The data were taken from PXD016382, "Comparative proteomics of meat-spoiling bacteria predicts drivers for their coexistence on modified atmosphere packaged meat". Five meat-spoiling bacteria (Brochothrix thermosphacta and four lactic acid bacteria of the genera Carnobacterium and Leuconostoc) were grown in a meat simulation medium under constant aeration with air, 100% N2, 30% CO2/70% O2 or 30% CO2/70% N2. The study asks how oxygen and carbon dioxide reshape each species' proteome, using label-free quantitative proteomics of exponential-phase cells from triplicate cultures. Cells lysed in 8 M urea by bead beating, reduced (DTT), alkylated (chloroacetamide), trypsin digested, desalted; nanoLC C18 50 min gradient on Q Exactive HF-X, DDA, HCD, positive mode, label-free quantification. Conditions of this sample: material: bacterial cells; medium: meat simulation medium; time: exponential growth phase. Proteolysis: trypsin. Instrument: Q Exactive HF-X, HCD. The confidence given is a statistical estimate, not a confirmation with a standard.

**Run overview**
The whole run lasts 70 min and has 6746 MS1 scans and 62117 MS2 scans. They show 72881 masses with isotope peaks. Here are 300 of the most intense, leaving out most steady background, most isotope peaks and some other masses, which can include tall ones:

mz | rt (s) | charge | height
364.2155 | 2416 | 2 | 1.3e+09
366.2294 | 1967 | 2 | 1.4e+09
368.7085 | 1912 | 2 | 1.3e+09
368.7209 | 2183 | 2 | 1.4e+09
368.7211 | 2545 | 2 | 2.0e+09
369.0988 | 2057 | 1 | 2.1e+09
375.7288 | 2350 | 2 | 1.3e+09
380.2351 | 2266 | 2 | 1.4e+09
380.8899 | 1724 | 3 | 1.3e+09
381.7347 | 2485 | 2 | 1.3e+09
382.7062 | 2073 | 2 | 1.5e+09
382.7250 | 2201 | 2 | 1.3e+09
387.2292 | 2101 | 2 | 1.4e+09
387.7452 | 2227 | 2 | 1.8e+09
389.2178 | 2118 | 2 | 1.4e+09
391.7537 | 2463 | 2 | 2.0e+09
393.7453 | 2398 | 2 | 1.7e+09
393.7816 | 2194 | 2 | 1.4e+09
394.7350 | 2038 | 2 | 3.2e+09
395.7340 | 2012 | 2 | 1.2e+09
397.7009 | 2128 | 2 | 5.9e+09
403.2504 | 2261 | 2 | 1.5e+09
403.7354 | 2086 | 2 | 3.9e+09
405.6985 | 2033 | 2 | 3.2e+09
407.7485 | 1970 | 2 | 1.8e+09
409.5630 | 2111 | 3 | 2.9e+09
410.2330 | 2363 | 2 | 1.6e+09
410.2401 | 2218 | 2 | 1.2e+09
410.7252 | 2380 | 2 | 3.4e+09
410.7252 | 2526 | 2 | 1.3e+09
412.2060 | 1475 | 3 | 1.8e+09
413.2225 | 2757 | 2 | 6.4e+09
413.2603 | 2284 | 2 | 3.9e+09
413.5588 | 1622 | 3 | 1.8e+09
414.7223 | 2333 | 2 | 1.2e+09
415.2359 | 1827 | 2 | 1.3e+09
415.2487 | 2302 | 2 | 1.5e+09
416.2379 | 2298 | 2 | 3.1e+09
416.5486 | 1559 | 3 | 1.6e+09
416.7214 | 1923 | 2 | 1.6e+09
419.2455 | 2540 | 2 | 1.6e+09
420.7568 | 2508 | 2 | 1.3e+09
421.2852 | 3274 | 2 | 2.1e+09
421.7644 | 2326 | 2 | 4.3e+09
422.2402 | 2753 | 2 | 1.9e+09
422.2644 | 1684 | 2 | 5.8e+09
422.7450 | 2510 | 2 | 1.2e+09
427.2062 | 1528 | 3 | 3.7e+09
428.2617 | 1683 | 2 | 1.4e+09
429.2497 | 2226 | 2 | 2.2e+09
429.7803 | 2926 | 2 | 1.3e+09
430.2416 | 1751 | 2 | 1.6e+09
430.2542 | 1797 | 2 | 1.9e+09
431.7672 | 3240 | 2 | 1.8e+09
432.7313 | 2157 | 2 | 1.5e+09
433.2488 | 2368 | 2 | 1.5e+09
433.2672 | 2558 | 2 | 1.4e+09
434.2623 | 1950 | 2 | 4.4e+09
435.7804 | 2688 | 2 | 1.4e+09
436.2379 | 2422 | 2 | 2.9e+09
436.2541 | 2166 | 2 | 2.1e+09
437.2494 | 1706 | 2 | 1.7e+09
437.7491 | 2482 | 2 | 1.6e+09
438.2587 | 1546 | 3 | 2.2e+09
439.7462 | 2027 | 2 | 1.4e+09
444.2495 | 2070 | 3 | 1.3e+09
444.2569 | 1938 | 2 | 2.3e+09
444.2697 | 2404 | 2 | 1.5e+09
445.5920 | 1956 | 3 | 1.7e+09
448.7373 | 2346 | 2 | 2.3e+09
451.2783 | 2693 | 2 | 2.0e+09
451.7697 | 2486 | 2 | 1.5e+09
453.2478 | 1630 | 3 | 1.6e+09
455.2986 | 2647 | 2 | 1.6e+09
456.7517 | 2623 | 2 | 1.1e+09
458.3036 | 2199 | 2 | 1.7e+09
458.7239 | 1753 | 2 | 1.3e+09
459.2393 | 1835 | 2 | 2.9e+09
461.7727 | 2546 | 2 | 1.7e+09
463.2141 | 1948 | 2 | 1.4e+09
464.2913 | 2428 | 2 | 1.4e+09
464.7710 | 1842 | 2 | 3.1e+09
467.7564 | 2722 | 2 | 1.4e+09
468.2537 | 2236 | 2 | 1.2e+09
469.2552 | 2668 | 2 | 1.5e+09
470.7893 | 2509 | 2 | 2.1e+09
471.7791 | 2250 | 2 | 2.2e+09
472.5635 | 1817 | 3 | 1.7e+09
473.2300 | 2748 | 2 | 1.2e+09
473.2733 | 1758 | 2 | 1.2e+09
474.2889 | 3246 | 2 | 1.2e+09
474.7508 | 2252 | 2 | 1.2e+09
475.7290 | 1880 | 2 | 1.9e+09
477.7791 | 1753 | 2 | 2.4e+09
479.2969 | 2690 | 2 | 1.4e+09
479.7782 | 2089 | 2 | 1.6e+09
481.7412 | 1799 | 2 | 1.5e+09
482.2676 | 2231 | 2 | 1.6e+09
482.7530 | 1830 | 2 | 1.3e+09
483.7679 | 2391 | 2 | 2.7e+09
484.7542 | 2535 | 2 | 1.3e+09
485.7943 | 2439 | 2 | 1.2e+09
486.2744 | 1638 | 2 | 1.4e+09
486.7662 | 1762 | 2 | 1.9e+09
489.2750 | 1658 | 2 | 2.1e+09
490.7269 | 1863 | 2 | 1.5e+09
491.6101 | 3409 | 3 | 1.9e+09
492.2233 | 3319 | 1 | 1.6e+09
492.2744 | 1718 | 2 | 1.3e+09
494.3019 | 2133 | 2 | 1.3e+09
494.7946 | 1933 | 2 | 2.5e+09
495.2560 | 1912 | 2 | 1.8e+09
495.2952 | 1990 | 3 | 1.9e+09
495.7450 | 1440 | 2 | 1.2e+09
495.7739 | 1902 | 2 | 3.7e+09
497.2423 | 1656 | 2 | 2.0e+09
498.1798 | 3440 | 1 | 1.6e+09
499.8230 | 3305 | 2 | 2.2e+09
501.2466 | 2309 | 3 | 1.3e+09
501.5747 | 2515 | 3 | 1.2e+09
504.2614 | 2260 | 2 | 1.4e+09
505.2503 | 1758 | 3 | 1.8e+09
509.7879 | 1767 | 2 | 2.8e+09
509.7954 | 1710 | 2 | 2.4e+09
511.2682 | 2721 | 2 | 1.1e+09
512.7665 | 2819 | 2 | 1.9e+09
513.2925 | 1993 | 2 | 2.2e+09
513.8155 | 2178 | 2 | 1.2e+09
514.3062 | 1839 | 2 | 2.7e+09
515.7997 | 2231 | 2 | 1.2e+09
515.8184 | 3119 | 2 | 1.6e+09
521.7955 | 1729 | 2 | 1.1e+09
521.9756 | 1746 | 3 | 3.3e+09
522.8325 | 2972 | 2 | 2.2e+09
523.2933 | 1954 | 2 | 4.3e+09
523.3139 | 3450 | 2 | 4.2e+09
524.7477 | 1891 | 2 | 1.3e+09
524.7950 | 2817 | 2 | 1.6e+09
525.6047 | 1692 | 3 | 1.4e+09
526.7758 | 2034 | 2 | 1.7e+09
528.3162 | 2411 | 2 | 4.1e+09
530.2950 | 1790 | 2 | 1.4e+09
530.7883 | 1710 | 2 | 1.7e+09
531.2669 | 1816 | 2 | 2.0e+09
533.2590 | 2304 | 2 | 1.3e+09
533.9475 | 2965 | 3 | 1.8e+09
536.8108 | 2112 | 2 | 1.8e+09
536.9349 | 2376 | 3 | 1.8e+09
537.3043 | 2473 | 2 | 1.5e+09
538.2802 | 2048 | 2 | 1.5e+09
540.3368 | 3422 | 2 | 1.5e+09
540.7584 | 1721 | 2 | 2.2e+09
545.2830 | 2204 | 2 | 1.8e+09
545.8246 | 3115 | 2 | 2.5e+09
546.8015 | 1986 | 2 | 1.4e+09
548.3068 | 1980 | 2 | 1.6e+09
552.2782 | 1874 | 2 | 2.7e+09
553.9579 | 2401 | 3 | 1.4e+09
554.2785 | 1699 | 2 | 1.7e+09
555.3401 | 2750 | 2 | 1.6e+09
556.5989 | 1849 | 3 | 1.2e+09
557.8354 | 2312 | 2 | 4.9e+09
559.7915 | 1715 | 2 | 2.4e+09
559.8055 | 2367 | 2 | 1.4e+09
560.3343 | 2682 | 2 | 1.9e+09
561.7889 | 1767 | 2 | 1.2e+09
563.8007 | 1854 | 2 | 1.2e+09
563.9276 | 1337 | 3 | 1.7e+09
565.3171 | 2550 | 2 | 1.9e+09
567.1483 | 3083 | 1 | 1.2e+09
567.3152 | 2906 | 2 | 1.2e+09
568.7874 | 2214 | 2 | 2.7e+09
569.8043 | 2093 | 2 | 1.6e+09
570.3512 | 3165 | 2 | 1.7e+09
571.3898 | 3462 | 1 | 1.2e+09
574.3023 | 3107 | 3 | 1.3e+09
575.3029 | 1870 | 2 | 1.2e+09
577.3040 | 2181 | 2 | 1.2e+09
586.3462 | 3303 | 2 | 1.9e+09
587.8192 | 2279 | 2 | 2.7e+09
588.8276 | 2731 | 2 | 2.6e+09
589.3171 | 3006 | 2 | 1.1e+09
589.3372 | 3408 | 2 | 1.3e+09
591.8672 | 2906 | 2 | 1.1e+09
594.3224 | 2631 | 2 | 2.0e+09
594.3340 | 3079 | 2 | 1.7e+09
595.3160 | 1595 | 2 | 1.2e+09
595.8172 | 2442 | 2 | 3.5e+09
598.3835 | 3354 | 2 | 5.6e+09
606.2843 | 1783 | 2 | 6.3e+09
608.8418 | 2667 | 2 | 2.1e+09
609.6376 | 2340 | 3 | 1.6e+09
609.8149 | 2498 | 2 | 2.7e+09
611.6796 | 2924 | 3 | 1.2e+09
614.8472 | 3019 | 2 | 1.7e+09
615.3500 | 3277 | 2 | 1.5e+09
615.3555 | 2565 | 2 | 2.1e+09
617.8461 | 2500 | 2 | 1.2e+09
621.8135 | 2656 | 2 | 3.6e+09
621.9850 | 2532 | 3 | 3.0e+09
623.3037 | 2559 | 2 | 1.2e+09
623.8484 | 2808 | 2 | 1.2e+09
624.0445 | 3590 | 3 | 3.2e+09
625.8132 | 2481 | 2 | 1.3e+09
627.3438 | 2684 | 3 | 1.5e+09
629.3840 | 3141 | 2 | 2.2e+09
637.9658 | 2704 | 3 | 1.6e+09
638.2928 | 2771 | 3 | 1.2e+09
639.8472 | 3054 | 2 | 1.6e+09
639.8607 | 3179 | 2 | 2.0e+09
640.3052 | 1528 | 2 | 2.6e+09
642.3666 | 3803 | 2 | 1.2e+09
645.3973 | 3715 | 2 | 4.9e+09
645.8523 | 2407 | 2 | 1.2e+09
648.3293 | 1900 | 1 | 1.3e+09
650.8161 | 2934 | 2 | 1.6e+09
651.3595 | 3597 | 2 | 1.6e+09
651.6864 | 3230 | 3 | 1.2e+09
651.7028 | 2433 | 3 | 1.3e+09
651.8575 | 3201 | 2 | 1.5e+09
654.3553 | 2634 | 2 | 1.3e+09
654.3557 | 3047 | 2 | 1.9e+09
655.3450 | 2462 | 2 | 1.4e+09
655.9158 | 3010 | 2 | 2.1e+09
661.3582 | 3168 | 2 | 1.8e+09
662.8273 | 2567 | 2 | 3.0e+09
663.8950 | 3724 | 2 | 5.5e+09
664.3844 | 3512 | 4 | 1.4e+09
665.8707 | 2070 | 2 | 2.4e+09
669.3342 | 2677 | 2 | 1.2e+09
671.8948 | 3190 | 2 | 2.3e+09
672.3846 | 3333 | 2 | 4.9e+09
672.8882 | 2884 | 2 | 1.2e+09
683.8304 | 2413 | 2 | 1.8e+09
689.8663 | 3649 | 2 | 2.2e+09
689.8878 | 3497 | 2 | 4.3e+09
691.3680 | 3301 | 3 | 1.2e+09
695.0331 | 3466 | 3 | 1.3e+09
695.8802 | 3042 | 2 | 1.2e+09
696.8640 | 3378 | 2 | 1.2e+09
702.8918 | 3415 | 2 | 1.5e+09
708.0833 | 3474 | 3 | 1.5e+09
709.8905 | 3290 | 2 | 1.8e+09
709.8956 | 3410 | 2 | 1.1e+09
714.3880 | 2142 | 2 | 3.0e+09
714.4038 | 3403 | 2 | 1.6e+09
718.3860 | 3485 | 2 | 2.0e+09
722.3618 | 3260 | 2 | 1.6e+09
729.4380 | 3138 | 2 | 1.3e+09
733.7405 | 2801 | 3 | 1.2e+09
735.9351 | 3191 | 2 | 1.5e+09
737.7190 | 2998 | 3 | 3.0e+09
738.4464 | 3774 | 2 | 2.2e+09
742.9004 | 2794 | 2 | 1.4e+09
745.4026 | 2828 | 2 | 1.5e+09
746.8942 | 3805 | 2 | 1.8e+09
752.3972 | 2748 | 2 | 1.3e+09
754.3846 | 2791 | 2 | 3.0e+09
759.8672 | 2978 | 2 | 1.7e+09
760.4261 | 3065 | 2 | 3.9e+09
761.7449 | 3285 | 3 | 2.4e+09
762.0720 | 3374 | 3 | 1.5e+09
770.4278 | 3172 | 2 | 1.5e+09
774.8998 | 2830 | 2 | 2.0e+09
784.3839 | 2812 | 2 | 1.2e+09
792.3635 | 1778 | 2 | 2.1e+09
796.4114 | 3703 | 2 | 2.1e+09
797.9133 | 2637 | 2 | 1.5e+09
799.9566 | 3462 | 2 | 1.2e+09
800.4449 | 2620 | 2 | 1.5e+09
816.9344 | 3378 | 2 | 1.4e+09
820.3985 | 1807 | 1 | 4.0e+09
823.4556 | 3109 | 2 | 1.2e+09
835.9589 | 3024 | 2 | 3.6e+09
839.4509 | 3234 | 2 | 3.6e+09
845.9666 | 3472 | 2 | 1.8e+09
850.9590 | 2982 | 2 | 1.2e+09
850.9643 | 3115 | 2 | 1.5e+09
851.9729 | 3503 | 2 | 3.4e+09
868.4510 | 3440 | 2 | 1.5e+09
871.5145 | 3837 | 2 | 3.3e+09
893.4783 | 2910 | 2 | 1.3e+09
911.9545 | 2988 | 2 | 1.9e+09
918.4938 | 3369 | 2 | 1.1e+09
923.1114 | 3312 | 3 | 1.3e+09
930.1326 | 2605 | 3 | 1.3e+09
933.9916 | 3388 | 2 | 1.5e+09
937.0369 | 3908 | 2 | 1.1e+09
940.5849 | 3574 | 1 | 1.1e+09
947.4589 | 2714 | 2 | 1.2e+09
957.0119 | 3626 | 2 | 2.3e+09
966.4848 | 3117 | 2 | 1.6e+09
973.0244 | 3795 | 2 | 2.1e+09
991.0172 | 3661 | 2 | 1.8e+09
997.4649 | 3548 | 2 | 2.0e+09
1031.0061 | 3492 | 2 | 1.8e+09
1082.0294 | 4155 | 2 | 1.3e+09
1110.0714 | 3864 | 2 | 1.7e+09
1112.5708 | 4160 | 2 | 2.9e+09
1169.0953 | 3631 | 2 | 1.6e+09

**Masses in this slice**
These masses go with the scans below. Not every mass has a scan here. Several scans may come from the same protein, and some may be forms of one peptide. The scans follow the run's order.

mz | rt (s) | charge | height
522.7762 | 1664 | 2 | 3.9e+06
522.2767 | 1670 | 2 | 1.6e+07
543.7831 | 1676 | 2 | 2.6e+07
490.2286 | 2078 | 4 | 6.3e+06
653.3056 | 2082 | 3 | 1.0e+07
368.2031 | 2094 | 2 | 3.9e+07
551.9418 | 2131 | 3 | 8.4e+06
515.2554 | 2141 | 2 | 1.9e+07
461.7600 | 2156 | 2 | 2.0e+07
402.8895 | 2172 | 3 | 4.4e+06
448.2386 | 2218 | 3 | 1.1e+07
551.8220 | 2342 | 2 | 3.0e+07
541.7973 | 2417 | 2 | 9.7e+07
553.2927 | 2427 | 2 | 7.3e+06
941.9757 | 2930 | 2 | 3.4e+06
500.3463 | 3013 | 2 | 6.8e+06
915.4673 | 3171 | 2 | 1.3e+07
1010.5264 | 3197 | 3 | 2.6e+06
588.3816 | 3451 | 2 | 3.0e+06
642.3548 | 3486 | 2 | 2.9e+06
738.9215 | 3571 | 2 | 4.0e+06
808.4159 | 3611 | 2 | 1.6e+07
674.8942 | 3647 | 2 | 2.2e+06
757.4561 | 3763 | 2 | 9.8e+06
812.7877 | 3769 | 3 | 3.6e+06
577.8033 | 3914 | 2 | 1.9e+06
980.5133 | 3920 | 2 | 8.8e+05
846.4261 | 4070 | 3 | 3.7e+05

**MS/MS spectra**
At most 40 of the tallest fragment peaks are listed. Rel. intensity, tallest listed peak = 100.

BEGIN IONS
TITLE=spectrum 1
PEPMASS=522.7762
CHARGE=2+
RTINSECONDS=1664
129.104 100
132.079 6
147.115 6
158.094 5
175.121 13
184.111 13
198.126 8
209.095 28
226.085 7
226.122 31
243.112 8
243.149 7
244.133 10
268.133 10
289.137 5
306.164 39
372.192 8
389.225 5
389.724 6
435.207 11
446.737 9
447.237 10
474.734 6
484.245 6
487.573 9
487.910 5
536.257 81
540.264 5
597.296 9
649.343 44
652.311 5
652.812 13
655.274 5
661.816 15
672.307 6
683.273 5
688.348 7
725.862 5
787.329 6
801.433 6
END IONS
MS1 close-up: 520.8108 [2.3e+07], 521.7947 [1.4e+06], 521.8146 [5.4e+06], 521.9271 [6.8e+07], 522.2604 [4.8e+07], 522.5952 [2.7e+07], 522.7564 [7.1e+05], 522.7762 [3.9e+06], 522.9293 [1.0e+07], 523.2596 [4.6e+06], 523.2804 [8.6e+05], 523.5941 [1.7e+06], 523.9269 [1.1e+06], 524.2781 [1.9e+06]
Ion assignments: {"147.115": "y1", "226.085": "b2-NH3", "243.112": "b2", "688.348": "y6", "801.433": "y7"}
Sequences that fit:
1. NQLHEAGFK as its M+1 isotope (45%)
Protein: Transcriptional repressor (CKN69_10540, A0A2R8A0H5), if the peptide is right

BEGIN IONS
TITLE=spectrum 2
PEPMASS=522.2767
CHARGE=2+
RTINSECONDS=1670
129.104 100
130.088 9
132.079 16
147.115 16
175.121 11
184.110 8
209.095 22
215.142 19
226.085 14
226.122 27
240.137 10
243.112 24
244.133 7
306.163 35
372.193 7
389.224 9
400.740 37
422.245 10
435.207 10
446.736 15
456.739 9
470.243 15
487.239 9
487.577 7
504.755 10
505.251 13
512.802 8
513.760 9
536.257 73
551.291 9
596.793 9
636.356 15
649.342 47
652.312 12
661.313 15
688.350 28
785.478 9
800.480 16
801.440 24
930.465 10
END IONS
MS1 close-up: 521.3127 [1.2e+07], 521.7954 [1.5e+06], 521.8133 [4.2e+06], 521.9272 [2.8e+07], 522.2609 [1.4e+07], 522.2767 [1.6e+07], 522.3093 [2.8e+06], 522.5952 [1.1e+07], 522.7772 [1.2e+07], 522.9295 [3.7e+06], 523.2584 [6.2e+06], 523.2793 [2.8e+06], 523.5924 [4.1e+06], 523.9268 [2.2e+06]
Ion assignments: {"129.104": "y1-H2O", "130.088": "y1-NH3", "147.115": "y1", "226.085": "b2-NH3", "243.112": "b2", "422.245": "y4", "456.739": "y8-NH3++", "513.760": "precursor-NH3++", "551.291": "y5", "688.350": "y6", "801.440": "y7"}
Sequences that fit:
1. NQLHEAGFK (99%)
Protein: Transcriptional repressor (CKN69_10540, A0A2R8A0H5)
Likely interfering peptide: NKENADDKITEMR (3+, m/z 521.93): y1 175.121, y2 306.163, b3 372.193, y3 435.207, y4 536.257, y5 649.342

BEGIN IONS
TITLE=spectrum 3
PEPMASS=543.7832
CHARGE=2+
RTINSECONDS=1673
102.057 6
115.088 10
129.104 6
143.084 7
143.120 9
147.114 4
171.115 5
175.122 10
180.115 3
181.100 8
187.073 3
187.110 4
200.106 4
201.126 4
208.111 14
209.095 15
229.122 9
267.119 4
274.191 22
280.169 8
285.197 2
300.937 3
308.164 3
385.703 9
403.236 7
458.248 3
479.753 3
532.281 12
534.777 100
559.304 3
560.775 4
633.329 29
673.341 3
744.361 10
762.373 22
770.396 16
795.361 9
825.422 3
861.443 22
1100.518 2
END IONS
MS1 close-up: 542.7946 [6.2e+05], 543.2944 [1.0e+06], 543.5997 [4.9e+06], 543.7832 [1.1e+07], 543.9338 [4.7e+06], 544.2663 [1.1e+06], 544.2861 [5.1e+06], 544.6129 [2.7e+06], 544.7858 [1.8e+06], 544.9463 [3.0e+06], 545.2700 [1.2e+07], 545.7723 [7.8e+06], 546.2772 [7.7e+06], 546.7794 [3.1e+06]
Ion assignments: {"102.057": "immonium E", "175.122": "y1", "201.126": "int VE-CO", "208.111": "b2-H2O", "209.095": "b2-NH3", "229.122": "int VE", "274.191": "y2", "308.164": "b3-NH3", "403.236": "y3", "479.753": "y8++", "532.281": "y4", "534.777": "precursor-H2O++", "633.329": "y5", "744.361": "y6-H2O", "762.373": "y6", "795.361": "b7-H2O", "861.443": "y7"}
Sequences that fit:
1. QPVETEEVR (99%)
Protein: Phosphomannomutase/phosphoglucomutase (CKN69_08500, A0A7Z8CZ05)

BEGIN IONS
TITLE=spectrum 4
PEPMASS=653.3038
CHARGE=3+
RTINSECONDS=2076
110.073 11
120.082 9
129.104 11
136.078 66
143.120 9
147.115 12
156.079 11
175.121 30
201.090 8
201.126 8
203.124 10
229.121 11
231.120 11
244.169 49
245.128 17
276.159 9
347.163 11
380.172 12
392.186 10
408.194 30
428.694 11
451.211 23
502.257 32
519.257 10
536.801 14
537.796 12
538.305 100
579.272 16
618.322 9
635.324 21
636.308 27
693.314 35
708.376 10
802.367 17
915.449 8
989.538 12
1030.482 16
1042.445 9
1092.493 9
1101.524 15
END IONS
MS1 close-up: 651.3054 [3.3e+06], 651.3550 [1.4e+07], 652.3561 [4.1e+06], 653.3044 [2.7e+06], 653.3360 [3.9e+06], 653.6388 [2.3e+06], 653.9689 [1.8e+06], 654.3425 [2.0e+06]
Ion assignments: {"110.073": "immonium H", "120.082": "immonium F", "156.079": "y1"}
Sequences that fit:
1. LTFHGIC(+57.02)QEC(+57.02)QENGKH (60%)
Protein: Transcriptional repressor (CKN69_10540, A0A2R8A0H5), if the peptide is right

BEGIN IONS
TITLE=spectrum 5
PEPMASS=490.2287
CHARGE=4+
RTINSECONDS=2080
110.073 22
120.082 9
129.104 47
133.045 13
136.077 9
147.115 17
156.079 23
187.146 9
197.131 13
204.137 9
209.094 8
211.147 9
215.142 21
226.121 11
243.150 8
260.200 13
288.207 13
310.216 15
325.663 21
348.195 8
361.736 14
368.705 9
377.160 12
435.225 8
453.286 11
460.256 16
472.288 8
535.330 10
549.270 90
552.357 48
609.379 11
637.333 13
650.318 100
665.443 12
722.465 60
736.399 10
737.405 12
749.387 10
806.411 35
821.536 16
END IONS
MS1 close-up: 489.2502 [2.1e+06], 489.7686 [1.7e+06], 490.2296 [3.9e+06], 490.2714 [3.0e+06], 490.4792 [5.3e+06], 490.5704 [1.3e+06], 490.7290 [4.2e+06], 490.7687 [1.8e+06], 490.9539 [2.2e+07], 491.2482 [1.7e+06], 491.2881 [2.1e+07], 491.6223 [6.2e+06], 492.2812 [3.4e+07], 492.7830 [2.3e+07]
Ion assignments: {"110.073": "immonium H", "120.082": "immonium F", "133.045": "immonium C(cam)", "156.079": "y1", "187.146": "a2", "197.131": "b2-H2O", "215.142": "b2", "377.160": "y9+++"}
Sequences that fit:
1. LTFHGIC(+57.02)QEC(+57.02)QENGKH (60%)
Protein: Transcriptional repressor (CKN69_10540, A0A2R8A0H5), if the peptide is right

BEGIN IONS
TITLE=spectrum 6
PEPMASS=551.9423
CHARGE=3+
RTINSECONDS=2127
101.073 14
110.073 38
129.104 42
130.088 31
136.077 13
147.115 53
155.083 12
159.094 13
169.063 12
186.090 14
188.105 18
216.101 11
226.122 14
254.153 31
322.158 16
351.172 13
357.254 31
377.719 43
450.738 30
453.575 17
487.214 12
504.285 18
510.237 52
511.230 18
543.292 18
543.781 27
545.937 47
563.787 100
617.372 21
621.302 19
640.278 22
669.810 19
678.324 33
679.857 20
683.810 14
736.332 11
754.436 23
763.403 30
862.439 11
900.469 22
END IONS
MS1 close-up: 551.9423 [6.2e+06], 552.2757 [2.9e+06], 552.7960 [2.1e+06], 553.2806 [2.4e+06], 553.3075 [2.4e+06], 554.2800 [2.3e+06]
Ion assignments: {"101.073": "a1", "110.073": "immonium H", "129.104": "y1-H2O", "130.088": "y1-NH3", "136.077": "immonium Y", "147.115": "y1", "169.063": "b2-NH3", "186.090": "b2", "357.254": "y3", "450.738": "y7++", "510.237": "b5-H2O", "545.937": "precursor-H2O+++", "563.787": "y9++", "621.302": "y10++", "640.278": "b11-H2O++", "669.810": "y11-NH3++", "678.324": "y11++", "736.332": "b7-H2O", "763.403": "y6", "900.469": "y7"}
Sequences that fit:
1. QGINDPEHYNEPLK (99%)
Protein: Phosphomannomutase/phosphoglucomutase (CKN69_08500, A0A7Z8CZ05)

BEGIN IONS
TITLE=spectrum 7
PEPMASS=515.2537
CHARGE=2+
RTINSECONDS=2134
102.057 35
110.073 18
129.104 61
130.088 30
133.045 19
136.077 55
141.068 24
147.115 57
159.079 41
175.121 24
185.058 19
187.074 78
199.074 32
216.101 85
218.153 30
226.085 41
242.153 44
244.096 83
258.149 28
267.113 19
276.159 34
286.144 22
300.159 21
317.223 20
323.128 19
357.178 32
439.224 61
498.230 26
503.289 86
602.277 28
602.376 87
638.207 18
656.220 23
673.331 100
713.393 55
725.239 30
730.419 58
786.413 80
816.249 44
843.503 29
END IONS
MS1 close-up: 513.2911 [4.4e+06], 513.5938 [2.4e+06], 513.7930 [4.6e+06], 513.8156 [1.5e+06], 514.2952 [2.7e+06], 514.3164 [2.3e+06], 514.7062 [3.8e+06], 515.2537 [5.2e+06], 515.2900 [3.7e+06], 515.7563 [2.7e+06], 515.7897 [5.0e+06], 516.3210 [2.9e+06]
Ion assignments: {"102.057": "immonium E", "129.104": "y1-H2O", "130.088": "y1-NH3", "136.077": "immonium Y", "147.115": "y1", "216.101": "a2", "226.085": "b2-H2O", "244.096": "b2", "258.149": "y2-H2O", "276.159": "y2", "357.178": "b3", "439.224": "y3", "673.331": "y5", "786.413": "y6"}
Sequences that fit:
1. NELAYYEK (99%)
Protein: ABC transporter permease (CKN69_07210, A0A2R8A394)

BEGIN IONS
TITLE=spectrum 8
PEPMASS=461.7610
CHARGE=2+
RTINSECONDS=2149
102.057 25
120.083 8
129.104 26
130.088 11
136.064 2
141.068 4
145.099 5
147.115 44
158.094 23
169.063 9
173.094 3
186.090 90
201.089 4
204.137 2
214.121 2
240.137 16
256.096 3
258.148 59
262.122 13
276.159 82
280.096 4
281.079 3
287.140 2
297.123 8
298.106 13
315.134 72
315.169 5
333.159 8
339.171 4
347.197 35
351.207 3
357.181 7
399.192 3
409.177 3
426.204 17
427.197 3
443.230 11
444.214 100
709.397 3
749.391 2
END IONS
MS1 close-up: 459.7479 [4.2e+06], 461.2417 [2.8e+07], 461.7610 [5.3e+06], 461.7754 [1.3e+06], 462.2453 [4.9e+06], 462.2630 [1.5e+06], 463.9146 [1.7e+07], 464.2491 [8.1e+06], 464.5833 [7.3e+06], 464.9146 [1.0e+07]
Ion assignments: {"120.083": "immonium F", "129.104": "y1-H2O", "130.088": "y1-NH3", "147.115": "y1", "204.137": "y2", "214.121": "b2", "315.169": "b3", "351.207": "y3", "399.192": "b4-NH3", "709.397": "y7"}
Sequences that fit:
1. VNTTGVFGK (90%)
Protein: Phosphomannomutase/phosphoglucomutase (CKN69_08500, A0A7Z8CZ05)

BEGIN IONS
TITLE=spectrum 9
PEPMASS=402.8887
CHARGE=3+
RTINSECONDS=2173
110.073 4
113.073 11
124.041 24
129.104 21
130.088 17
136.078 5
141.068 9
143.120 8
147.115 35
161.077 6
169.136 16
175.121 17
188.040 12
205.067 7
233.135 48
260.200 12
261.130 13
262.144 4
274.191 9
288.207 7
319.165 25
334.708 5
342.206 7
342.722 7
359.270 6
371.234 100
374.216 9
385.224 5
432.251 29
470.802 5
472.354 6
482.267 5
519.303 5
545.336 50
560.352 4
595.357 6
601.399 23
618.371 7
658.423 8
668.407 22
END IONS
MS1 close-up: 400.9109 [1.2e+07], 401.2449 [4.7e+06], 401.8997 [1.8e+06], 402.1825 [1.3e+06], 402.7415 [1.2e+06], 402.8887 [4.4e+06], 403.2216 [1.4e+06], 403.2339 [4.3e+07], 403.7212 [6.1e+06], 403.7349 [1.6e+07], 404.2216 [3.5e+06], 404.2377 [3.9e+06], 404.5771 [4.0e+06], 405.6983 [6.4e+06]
Ion assignments: none
Sequences that fit: no confident match

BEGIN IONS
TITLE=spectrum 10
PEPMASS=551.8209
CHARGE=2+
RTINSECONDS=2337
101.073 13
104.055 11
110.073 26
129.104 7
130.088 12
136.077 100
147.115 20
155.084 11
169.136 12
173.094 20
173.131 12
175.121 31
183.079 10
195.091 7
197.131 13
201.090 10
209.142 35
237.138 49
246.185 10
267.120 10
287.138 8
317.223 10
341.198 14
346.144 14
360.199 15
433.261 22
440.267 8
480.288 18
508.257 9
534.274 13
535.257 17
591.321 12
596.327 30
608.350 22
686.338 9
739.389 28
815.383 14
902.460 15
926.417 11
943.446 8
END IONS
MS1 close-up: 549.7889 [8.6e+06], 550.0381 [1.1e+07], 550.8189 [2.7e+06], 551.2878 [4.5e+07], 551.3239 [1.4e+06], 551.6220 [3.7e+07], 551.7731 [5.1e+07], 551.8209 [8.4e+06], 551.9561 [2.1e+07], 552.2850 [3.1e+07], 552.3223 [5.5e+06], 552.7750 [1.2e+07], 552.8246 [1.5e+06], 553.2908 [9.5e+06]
Ion assignments: {"173.131": "a2", "175.121": "y1"}
Sequences that fit:
1. SIQTAVLTNR (60%)
2. IGDEVTIGAVK as its M+1 isotope (10%)
Protein: Phosphomannomutase/phosphoglucomutase (CKN69_08500, A0A7Z8CZ05), if the peptide is right

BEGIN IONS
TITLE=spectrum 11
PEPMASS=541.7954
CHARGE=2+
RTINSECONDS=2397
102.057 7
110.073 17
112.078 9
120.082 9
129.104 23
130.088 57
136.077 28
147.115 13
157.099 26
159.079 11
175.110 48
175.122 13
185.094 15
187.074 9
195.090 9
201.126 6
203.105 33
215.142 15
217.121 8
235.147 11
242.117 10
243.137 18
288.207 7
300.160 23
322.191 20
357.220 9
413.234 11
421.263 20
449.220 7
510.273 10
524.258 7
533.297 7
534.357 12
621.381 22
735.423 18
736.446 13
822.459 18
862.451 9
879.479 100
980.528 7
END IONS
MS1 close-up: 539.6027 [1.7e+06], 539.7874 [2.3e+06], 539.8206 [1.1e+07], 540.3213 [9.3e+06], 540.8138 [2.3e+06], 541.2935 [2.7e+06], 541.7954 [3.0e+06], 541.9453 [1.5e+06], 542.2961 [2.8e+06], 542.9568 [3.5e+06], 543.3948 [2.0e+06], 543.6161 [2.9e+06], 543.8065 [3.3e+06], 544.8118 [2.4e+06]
Ion assignments: {"120.082": "immonium F", "159.079": "int TG", "175.110": "a2", "175.122": "y1", "185.094": "b2-H2O", "201.126": "int SL", "203.105": "b2", "242.117": "b3-H2O", "322.191": "y2", "421.263": "y3", "621.381": "y5", "735.423": "y6", "822.459": "y7", "862.451": "y8-NH3", "879.479": "y8", "980.528": "y9"}
Sequences that fit:
1. TTGSNSLVFR as its M+1 isotope (99%)
Protein: GGDEF domain-containing protein (CKN69_12860, A0A7Z8CX39)

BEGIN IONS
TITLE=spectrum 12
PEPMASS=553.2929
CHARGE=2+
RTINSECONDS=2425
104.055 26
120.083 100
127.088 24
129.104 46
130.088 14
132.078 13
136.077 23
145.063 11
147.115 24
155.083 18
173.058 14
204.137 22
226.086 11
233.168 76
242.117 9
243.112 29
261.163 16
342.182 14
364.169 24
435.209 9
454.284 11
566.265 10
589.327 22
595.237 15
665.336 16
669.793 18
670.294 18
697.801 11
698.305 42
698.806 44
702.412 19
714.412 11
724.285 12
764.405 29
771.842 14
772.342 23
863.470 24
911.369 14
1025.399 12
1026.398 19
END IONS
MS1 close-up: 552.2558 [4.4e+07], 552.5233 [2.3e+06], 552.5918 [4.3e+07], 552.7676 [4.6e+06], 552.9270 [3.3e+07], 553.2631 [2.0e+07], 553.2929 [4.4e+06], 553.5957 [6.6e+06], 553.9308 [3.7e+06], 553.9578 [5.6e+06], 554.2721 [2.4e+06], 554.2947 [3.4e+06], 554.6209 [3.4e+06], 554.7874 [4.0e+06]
Ion assignments: {"120.083": "immonium F", "226.086": "b2-NH3", "243.112": "b2", "342.182": "b3", "566.265": "y4", "665.336": "y5", "764.405": "y6", "863.470": "y7"}
Sequences that fit:
1. NQVVVFDRE (85%)
Protein: GGDEF domain-containing protein (CKN69_12860, A0A7Z8CX39)
Likely interfering peptide: IFGPSKDWEC(+57.02)AC(+57.02)GK (3+, m/z 552.26): y1 147.115, y2 204.137, b2 261.163, y3 364.169, y4 435.209, y5 595.237, y6 724.285, y8 1025.399

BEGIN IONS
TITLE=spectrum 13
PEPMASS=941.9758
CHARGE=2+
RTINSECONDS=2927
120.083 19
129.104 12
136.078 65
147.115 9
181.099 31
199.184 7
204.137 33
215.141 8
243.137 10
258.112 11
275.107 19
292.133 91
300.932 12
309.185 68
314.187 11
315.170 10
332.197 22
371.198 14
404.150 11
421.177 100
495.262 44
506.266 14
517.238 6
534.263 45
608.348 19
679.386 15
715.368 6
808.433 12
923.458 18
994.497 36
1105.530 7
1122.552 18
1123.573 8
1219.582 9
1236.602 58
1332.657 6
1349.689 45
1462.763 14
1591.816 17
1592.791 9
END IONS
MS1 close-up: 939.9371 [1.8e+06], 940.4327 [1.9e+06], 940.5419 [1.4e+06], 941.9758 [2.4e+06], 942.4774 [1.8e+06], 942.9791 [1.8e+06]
Ion assignments: {"129.104": "y1-H2O", "136.078": "immonium Y", "147.115": "y1", "204.137": "y2", "215.141": "int EI-CO", "243.137": "int EI", "258.112": "int QE", "275.107": "b2-NH3", "292.133": "b2", "314.187": "y3-H2O", "315.170": "y3-NH3", "332.197": "y3", "371.198": "int QEI", "404.150": "b3-NH3", "421.177": "b3", "495.262": "y4", "506.266": "a4", "517.238": "b4-NH3", "534.263": "b4", "608.348": "y5", "679.386": "y6", "808.433": "y7", "923.458": "y8", "994.497": "y9", "1105.530": "y10-NH3", "1122.552": "y10", "1219.582": "y11-NH3", "1236.602": "y11", "1332.657": "y12-NH3", "1349.689": "y12", "1462.763": "y13", "1591.816": "y14"}
Sequences that fit:
1. YQEIINQADEALYQGK (99%)
Protein: GGDEF domain-containing protein (CKN69_12860, A0A7Z8CX39)

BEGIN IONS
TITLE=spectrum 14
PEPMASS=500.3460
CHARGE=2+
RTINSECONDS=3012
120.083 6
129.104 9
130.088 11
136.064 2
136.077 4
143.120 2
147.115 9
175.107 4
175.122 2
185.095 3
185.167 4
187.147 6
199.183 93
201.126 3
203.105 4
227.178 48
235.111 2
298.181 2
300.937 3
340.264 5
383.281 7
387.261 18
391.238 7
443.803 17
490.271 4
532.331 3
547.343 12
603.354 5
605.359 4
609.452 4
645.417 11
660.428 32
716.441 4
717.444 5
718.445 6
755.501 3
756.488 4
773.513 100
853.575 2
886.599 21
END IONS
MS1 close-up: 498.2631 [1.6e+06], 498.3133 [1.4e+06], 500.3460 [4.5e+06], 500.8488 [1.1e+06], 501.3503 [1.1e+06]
Ion assignments: {"120.083": "immonium F", "129.104": "y1-H2O", "130.088": "y1-NH3", "147.115": "y1", "199.183": "a2", "227.178": "b2", "340.264": "b3", "383.281": "int LIR", "387.261": "y6++", "391.238": "y3", "443.803": "y7++", "547.343": "y4", "609.452": "b5", "660.428": "y5", "756.488": "y6-NH3", "773.513": "y6", "853.575": "b7", "886.599": "y7"}
Sequences that fit:
1. LLLIRPFK (99%)
Protein: ABC transporter permease (CKN69_07210, A0A2R8A394)

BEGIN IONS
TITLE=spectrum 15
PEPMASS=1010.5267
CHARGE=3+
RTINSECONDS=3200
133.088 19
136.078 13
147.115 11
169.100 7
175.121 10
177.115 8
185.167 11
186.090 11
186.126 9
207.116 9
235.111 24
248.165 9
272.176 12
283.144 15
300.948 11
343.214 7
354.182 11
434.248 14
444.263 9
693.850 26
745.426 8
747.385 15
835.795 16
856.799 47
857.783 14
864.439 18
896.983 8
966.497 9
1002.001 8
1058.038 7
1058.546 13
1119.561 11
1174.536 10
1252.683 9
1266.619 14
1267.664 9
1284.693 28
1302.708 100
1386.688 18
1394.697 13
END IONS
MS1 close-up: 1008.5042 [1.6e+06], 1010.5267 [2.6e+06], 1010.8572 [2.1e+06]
Ion assignments: none
Sequences that fit: not identified

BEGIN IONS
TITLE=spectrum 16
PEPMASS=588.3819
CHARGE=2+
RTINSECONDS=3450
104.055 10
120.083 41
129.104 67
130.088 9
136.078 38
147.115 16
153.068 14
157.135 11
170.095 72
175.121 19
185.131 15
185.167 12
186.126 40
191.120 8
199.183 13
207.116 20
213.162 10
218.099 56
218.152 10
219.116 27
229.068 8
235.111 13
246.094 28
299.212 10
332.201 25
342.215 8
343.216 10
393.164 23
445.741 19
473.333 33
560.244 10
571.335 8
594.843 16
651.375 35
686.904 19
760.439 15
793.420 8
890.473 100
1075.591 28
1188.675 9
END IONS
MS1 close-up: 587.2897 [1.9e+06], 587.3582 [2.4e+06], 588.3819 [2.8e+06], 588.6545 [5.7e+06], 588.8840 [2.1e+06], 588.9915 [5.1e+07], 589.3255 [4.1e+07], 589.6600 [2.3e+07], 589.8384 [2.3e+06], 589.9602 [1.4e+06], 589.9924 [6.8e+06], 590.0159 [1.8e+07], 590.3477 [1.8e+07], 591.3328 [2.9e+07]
Ion assignments: {"130.088": "y1-NH3", "136.078": "immonium Y", "147.115": "y1", "185.167": "a2", "213.162": "b2"}
Sequences that fit:
1. VLLLVNTYLK (60%)
Protein: Polysaccharide biosynthesis protein (CKN69_01970, A0A2R7ZZ07), if the peptide is right

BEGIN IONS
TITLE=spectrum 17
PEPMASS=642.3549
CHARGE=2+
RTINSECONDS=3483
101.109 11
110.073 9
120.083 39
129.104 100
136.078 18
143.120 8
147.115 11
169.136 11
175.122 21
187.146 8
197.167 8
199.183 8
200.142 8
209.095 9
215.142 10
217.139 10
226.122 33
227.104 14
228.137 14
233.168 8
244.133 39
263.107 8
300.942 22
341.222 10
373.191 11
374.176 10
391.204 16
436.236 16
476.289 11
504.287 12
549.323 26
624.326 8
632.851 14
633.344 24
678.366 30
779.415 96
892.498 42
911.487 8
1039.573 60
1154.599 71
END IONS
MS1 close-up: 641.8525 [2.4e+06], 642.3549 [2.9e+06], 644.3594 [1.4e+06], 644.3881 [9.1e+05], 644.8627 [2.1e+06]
Ion assignments: {"101.109": "a1", "120.083": "immonium F", "175.122": "y1", "187.146": "int LT-CO", "215.142": "int LT", "226.122": "b2-H2O", "227.104": "b2-NH3", "244.133": "b2", "263.107": "int DF", "373.191": "b3-H2O", "374.176": "b3-NH3", "391.204": "b3", "436.236": "y3", "504.287": "b4", "549.323": "y4", "632.851": "precursor-H2O++", "633.344": "precursor-NH3++", "678.366": "y5", "779.415": "y6", "892.498": "y7", "1039.573": "y8", "1154.599": "y9"}
Sequences that fit:
1. KDFLTELFNR as its M+1 isotope (99%)
Protein: GGDEF domain-containing protein (CKN69_12860, A0A7Z8CX39)

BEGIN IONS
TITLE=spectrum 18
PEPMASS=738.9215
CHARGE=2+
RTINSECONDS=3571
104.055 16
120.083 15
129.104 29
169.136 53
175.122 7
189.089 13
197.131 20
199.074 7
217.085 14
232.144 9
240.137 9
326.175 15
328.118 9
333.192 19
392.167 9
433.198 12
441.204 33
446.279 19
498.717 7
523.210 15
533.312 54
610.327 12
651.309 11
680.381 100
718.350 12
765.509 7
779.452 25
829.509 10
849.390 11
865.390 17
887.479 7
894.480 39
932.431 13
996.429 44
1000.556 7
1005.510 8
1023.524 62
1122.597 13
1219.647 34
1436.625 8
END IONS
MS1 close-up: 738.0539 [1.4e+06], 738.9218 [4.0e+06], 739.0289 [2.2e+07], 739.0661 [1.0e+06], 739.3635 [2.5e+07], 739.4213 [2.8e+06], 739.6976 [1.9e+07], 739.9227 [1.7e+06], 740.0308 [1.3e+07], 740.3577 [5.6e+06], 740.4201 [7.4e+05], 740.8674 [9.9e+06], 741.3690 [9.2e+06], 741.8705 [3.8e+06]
Ion assignments: {"120.083": "immonium F", "887.479": "y7", "1000.556": "y8"}
Sequences that fit:
1. YSILLLDIDHFK (60%)
Protein: GGDEF domain-containing protein (CKN69_12860, A0A7Z8CX39), if the peptide is right

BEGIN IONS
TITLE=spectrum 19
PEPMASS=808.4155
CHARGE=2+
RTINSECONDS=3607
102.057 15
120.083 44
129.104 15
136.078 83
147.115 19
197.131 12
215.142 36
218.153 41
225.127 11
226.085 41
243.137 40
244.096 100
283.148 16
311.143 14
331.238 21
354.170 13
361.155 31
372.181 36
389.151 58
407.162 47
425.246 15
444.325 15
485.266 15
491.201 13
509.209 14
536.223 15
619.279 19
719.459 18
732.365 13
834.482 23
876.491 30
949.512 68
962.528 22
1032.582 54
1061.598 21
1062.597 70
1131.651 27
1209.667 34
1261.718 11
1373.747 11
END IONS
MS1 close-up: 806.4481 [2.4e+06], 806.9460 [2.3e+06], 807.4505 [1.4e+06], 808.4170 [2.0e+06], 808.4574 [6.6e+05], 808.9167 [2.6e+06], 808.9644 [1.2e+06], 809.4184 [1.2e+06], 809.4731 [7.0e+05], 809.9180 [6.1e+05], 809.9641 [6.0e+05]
Ion assignments: {"102.057": "a1", "120.083": "immonium F", "129.104": "y1-H2O", "136.078": "immonium Y", "147.115": "y1", "218.153": "y2", "226.085": "b2-H2O", "244.096": "b2", "283.148": "int YF-CO", "311.143": "int YF", "331.238": "y3", "389.151": "b3-H2O", "407.162": "b3", "444.325": "y4", "536.223": "b4-H2O", "719.459": "y7", "834.482": "y8", "949.512": "y9", "1062.597": "y10", "1209.667": "y11"}
Sequences that fit:
1. ENYFLDDGAFLIAK (99%)
Protein: Phosphomannomutase/phosphoglucomutase (CKN69_08500, A0A7Z8CZ05)
Likely interfering peptide: EIEIVGVSTIADTLR (2+, m/z 808.46): b2 243.137, b3 372.181, b4 485.266, y8 876.491, y10 1032.582, y11 1131.651

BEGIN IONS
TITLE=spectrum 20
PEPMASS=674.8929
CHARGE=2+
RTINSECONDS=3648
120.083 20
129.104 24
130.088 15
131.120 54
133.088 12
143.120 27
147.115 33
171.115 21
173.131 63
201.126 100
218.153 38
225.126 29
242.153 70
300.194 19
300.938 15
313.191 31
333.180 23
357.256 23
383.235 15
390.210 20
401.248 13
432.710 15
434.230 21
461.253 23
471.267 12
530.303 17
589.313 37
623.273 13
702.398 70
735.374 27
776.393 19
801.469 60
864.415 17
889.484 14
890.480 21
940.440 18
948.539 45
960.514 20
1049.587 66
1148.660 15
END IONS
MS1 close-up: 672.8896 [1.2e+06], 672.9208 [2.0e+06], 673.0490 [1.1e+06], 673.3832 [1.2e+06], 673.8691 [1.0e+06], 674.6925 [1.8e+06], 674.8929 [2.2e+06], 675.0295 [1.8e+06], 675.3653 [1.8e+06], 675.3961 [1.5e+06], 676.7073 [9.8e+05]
Ion assignments: {"120.083": "immonium F", "173.131": "a2", "201.126": "b2", "242.153": "int LQ", "300.194": "b3", "313.191": "int LQA", "383.235": "b4-H2O", "401.248": "b4", "461.253": "y4", "530.303": "b5-H2O", "589.313": "y5", "702.398": "y6", "801.469": "y7", "948.539": "y8", "1049.587": "y9", "1148.660": "y10"}
Sequences that fit:
1. SLVTFVLQATNR (99%)
Protein: Polysaccharide biosynthesis protein (CKN69_01970, A0A2R7ZZ07)

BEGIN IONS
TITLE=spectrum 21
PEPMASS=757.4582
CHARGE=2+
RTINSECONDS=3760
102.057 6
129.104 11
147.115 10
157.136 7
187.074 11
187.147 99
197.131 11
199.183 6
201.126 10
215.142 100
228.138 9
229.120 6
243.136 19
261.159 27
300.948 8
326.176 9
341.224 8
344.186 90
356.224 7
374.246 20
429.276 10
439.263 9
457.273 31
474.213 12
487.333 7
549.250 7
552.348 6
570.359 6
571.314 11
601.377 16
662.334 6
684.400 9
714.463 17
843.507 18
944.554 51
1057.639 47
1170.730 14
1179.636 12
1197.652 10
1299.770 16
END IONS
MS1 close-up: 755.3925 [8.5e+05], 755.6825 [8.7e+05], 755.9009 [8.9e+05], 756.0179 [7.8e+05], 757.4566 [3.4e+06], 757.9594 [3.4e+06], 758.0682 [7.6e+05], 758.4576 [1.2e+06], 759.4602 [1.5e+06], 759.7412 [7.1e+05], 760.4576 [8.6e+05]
Ion assignments: {"102.057": "immonium E", "129.104": "y1-H2O", "147.115": "y1", "187.147": "a2", "197.131": "b2-H2O", "215.142": "b2", "228.138": "int LN", "243.136": "int LE", "261.159": "y2", "326.176": "b3-H2O", "341.224": "int LNI", "344.186": "b3", "356.224": "int LEI", "374.246": "y3", "429.276": "a4", "439.263": "b4-H2O", "457.273": "b4", "487.333": "y4", "552.348": "b5-H2O", "570.359": "b5", "601.377": "y5", "714.463": "y6", "843.507": "y7", "944.554": "y8", "1057.639": "y9", "1170.730": "y10", "1299.770": "y11"}
Sequences that fit:
1. TLEILTELNIINK (99%)
Protein: Transcriptional repressor (CKN69_10540, A0A2R8A0H5)

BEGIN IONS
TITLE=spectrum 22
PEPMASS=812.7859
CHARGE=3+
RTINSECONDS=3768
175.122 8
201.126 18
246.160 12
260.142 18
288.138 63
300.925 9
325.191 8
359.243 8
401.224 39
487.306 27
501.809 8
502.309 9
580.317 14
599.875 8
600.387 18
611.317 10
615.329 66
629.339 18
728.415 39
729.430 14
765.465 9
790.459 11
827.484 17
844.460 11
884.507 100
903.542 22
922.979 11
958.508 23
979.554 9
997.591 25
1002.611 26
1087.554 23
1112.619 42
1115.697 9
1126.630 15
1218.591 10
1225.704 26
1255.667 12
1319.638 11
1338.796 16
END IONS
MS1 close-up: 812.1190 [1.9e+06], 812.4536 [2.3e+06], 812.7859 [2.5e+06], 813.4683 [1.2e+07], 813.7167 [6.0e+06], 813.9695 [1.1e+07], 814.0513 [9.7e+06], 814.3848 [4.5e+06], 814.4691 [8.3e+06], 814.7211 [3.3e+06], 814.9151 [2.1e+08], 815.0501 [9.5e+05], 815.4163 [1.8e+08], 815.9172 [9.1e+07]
Ion assignments: {"175.122": "y1", "201.126": "b2", "246.160": "y2", "359.243": "y3", "487.306": "y5", "501.809": "b9++", "502.309": "b9++ isotope", "580.317": "b5", "599.875": "b11-H2O++", "600.387": "y6", "729.430": "y7", "790.459": "b7", "844.460": "y8", "903.542": "b8", "958.508": "y9", "1002.611": "b9", "1087.554": "y10", "1115.697": "b10", "1218.591": "y11", "1319.638": "y12"}
Sequences that fit:
1. LSLHEPLLVLTMENDELGAIAR as its M+2 isotope (99%)
Protein: Phosphomannomutase/phosphoglucomutase (CKN69_08500, A0A7Z8CZ05)

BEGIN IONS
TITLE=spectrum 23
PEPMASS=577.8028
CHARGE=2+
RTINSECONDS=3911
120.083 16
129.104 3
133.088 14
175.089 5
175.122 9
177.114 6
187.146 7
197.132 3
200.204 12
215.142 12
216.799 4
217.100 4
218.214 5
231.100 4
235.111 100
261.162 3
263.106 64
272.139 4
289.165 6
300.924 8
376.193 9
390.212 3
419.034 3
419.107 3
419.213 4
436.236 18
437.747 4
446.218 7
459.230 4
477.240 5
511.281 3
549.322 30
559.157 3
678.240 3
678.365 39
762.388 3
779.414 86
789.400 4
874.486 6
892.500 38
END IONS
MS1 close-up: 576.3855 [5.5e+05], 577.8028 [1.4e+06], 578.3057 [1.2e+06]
Ion assignments: {"120.083": "immonium F", "175.122": "y1", "187.146": "int LT-CO", "197.132": "int LT-H2O", "215.142": "int LT", "231.100": "int TE", "235.111": "a2", "261.162": "int FL", "263.106": "b2", "272.139": "y2-NH3", "289.165": "y2", "376.193": "b3", "390.212": "y6++", "419.213": "y3-NH3", "436.236": "y3", "437.747": "y7-H2O++", "459.230": "b4-H2O", "477.240": "b4", "511.281": "y8-H2O++", "549.322": "y4", "678.365": "y5", "762.388": "y6-NH3", "779.414": "y6", "874.486": "y7-H2O", "892.500": "y7"}
Sequences that fit:
1. DFLTELFNR (99%)
Protein: GGDEF domain-containing protein (CKN69_12860, A0A7Z8CX39)

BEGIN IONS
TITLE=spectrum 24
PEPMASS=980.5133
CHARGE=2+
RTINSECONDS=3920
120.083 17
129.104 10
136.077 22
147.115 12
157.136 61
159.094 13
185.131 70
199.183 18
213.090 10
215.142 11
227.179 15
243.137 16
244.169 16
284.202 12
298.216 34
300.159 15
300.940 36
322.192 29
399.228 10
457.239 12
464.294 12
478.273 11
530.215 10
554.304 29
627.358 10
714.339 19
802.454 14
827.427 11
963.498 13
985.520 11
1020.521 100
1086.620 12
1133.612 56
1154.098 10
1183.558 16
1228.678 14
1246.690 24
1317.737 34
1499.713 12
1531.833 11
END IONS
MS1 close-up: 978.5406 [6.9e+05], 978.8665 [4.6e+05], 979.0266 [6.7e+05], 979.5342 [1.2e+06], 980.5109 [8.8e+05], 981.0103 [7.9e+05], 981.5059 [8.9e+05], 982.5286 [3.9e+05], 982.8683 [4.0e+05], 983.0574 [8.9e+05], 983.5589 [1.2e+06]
Ion assignments: {"120.083": "immonium F", "199.183": "int LI-CO", "215.142": "a2", "227.179": "int LI", "243.137": "b2", "284.202": "int VAL", "300.159": "b3", "322.192": "y2", "399.228": "int DVAL", "457.239": "int VLED", "714.339": "b7", "827.427": "b8", "963.498": "y8", "1020.521": "y9", "1133.612": "y10", "1228.678": "y11-H2O", "1246.690": "y11", "1317.737": "y12", "1531.833": "y14"}
Sequences that fit:
1. IEGEDVALIGANVLEDFR (90%)
Protein: Phosphomannomutase/phosphoglucomutase (CKN69_08500, A0A7Z8CZ05)
Likely interfering peptide: AILYGTSAYFMDYFGLK (2+, m/z 980.49): y1 147.115, b2 185.131, b3 298.216, y4 464.294, y5 627.358, y9 1183.558, y13 1499.713

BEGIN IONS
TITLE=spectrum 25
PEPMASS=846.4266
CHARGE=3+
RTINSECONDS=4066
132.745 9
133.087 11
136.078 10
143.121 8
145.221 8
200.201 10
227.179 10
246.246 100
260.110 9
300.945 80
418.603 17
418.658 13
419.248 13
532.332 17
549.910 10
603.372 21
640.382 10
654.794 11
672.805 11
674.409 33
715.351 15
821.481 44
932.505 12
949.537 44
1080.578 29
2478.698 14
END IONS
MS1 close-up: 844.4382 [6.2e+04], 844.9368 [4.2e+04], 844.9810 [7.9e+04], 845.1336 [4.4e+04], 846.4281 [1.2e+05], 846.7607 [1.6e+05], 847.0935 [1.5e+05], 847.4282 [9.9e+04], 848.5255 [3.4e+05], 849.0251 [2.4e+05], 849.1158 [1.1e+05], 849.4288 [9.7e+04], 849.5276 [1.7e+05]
Ion assignments: {"136.078": "immonium Y", "227.179": "int LL", "260.110": "int MQ", "419.248": "y3", "532.332": "y4", "603.372": "y5", "672.805": "b13++", "674.409": "y6", "821.481": "y7", "932.505": "y8-NH3", "949.537": "y8", "1080.578": "y9"}
Sequences that fit:
1. INDQYGHAAGDTTLMQFAALLMR (90%)
Protein: GGDEF domain-containing protein (CKN69_12860, A0A7Z8CX39)

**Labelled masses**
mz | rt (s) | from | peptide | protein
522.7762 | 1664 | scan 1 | NQLHEAGFK as its M+1 isotope (only a guess) | Transcriptional repressor (A0A2R8A0H5), if the peptide is right
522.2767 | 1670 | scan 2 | NQLHEAGFK | Transcriptional repressor (A0A2R8A0H5)
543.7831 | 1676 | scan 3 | QPVETEEVR | Phosphomannomutase/phosphoglucomutase (A0A7Z8CZ05)
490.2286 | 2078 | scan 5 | LTFHGIC(+57.02)QEC(+57.02)QENGKH (uncertain) | Transcriptional repressor (A0A2R8A0H5), if the peptide is right
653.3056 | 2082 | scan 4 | LTFHGIC(+57.02)QEC(+57.02)QENGKH (uncertain) | Transcriptional repressor (A0A2R8A0H5), if the peptide is right
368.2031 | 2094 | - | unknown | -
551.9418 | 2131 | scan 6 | QGINDPEHYNEPLK | Phosphomannomutase/phosphoglucomutase (A0A7Z8CZ05)
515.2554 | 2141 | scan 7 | NELAYYEK | ABC transporter permease (A0A2R8A394)
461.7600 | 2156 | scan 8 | VNTTGVFGK | Phosphomannomutase/phosphoglucomutase (A0A7Z8CZ05)
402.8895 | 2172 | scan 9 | unknown | -
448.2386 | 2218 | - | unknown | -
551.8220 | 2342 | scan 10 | SIQTAVLTNR (uncertain) | Phosphomannomutase/phosphoglucomutase (A0A7Z8CZ05), if the peptide is right
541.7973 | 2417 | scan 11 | TTGSNSLVFR as its M+1 isotope | GGDEF domain-containing protein (A0A7Z8CX39)
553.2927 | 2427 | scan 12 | NQVVVFDRE | GGDEF domain-containing protein (A0A7Z8CX39)
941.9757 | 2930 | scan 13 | YQEIINQADEALYQGK | GGDEF domain-containing protein (A0A7Z8CX39)
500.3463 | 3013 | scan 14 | LLLIRPFK | ABC transporter permease (A0A2R8A394)
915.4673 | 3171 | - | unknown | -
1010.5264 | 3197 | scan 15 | unknown | -
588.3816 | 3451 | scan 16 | VLLLVNTYLK (uncertain) | Polysaccharide biosynthesis protein (A0A2R7ZZ07), if the peptide is right
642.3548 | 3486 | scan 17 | KDFLTELFNR as its M+1 isotope | GGDEF domain-containing protein (A0A7Z8CX39)
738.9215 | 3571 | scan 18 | YSILLLDIDHFK (uncertain) | GGDEF domain-containing protein (A0A7Z8CX39), if the peptide is right
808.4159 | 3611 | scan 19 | ENYFLDDGAFLIAK | Phosphomannomutase/phosphoglucomutase (A0A7Z8CZ05)
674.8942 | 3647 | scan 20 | SLVTFVLQATNR | Polysaccharide biosynthesis protein (A0A2R7ZZ07)
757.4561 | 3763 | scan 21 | TLEILTELNIINK | Transcriptional repressor (A0A2R8A0H5)
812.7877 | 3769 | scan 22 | LSLHEPLLVLTMENDELGAIAR as its M+2 isotope | Phosphomannomutase/phosphoglucomutase (A0A7Z8CZ05)
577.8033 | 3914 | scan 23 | DFLTELFNR | GGDEF domain-containing protein (A0A7Z8CX39)
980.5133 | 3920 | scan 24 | IEGEDVALIGANVLEDFR | Phosphomannomutase/phosphoglucomutase (A0A7Z8CZ05)
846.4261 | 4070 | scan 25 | INDQYGHAAGDTTLMQFAALLMR | GGDEF domain-containing protein (A0A7Z8CX39)

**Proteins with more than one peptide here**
- Scans 2 and 21: 2 peptides of Transcriptional repressor (CKN69_10540, A0A2R8A0H5). These scans cover residues 13-21 and 65-77 of its 152 residues. Scans 1, 4 and 5 may belong here too.
- Scans 3, 6, 8, 19, 22 and 24: 6 peptides of Phosphomannomutase/phosphoglucomutase (CKN69_08500, A0A7Z8CZ05). These scans cover residues 187-200, 369-382, 406-414, 417-434, 455-463 and 470-491 of its 511 residues. Scan 10 may belong here too.
- Scans 7 and 14: 2 peptides of ABC transporter permease (CKN69_07210, A0A2R8A394). These scans cover residues 109-116 and 171-178 of its 349 residues.
- Scans 11, 12, 13, 17, 23 and 25: 6 peptides of GGDEF domain-containing protein (CKN69_12860, A0A7Z8CX39). These scans cover residues 197-206, 236-258, 260-269, 329-344 and 349-357 of its 357 residues. Scan 18 may belong here too.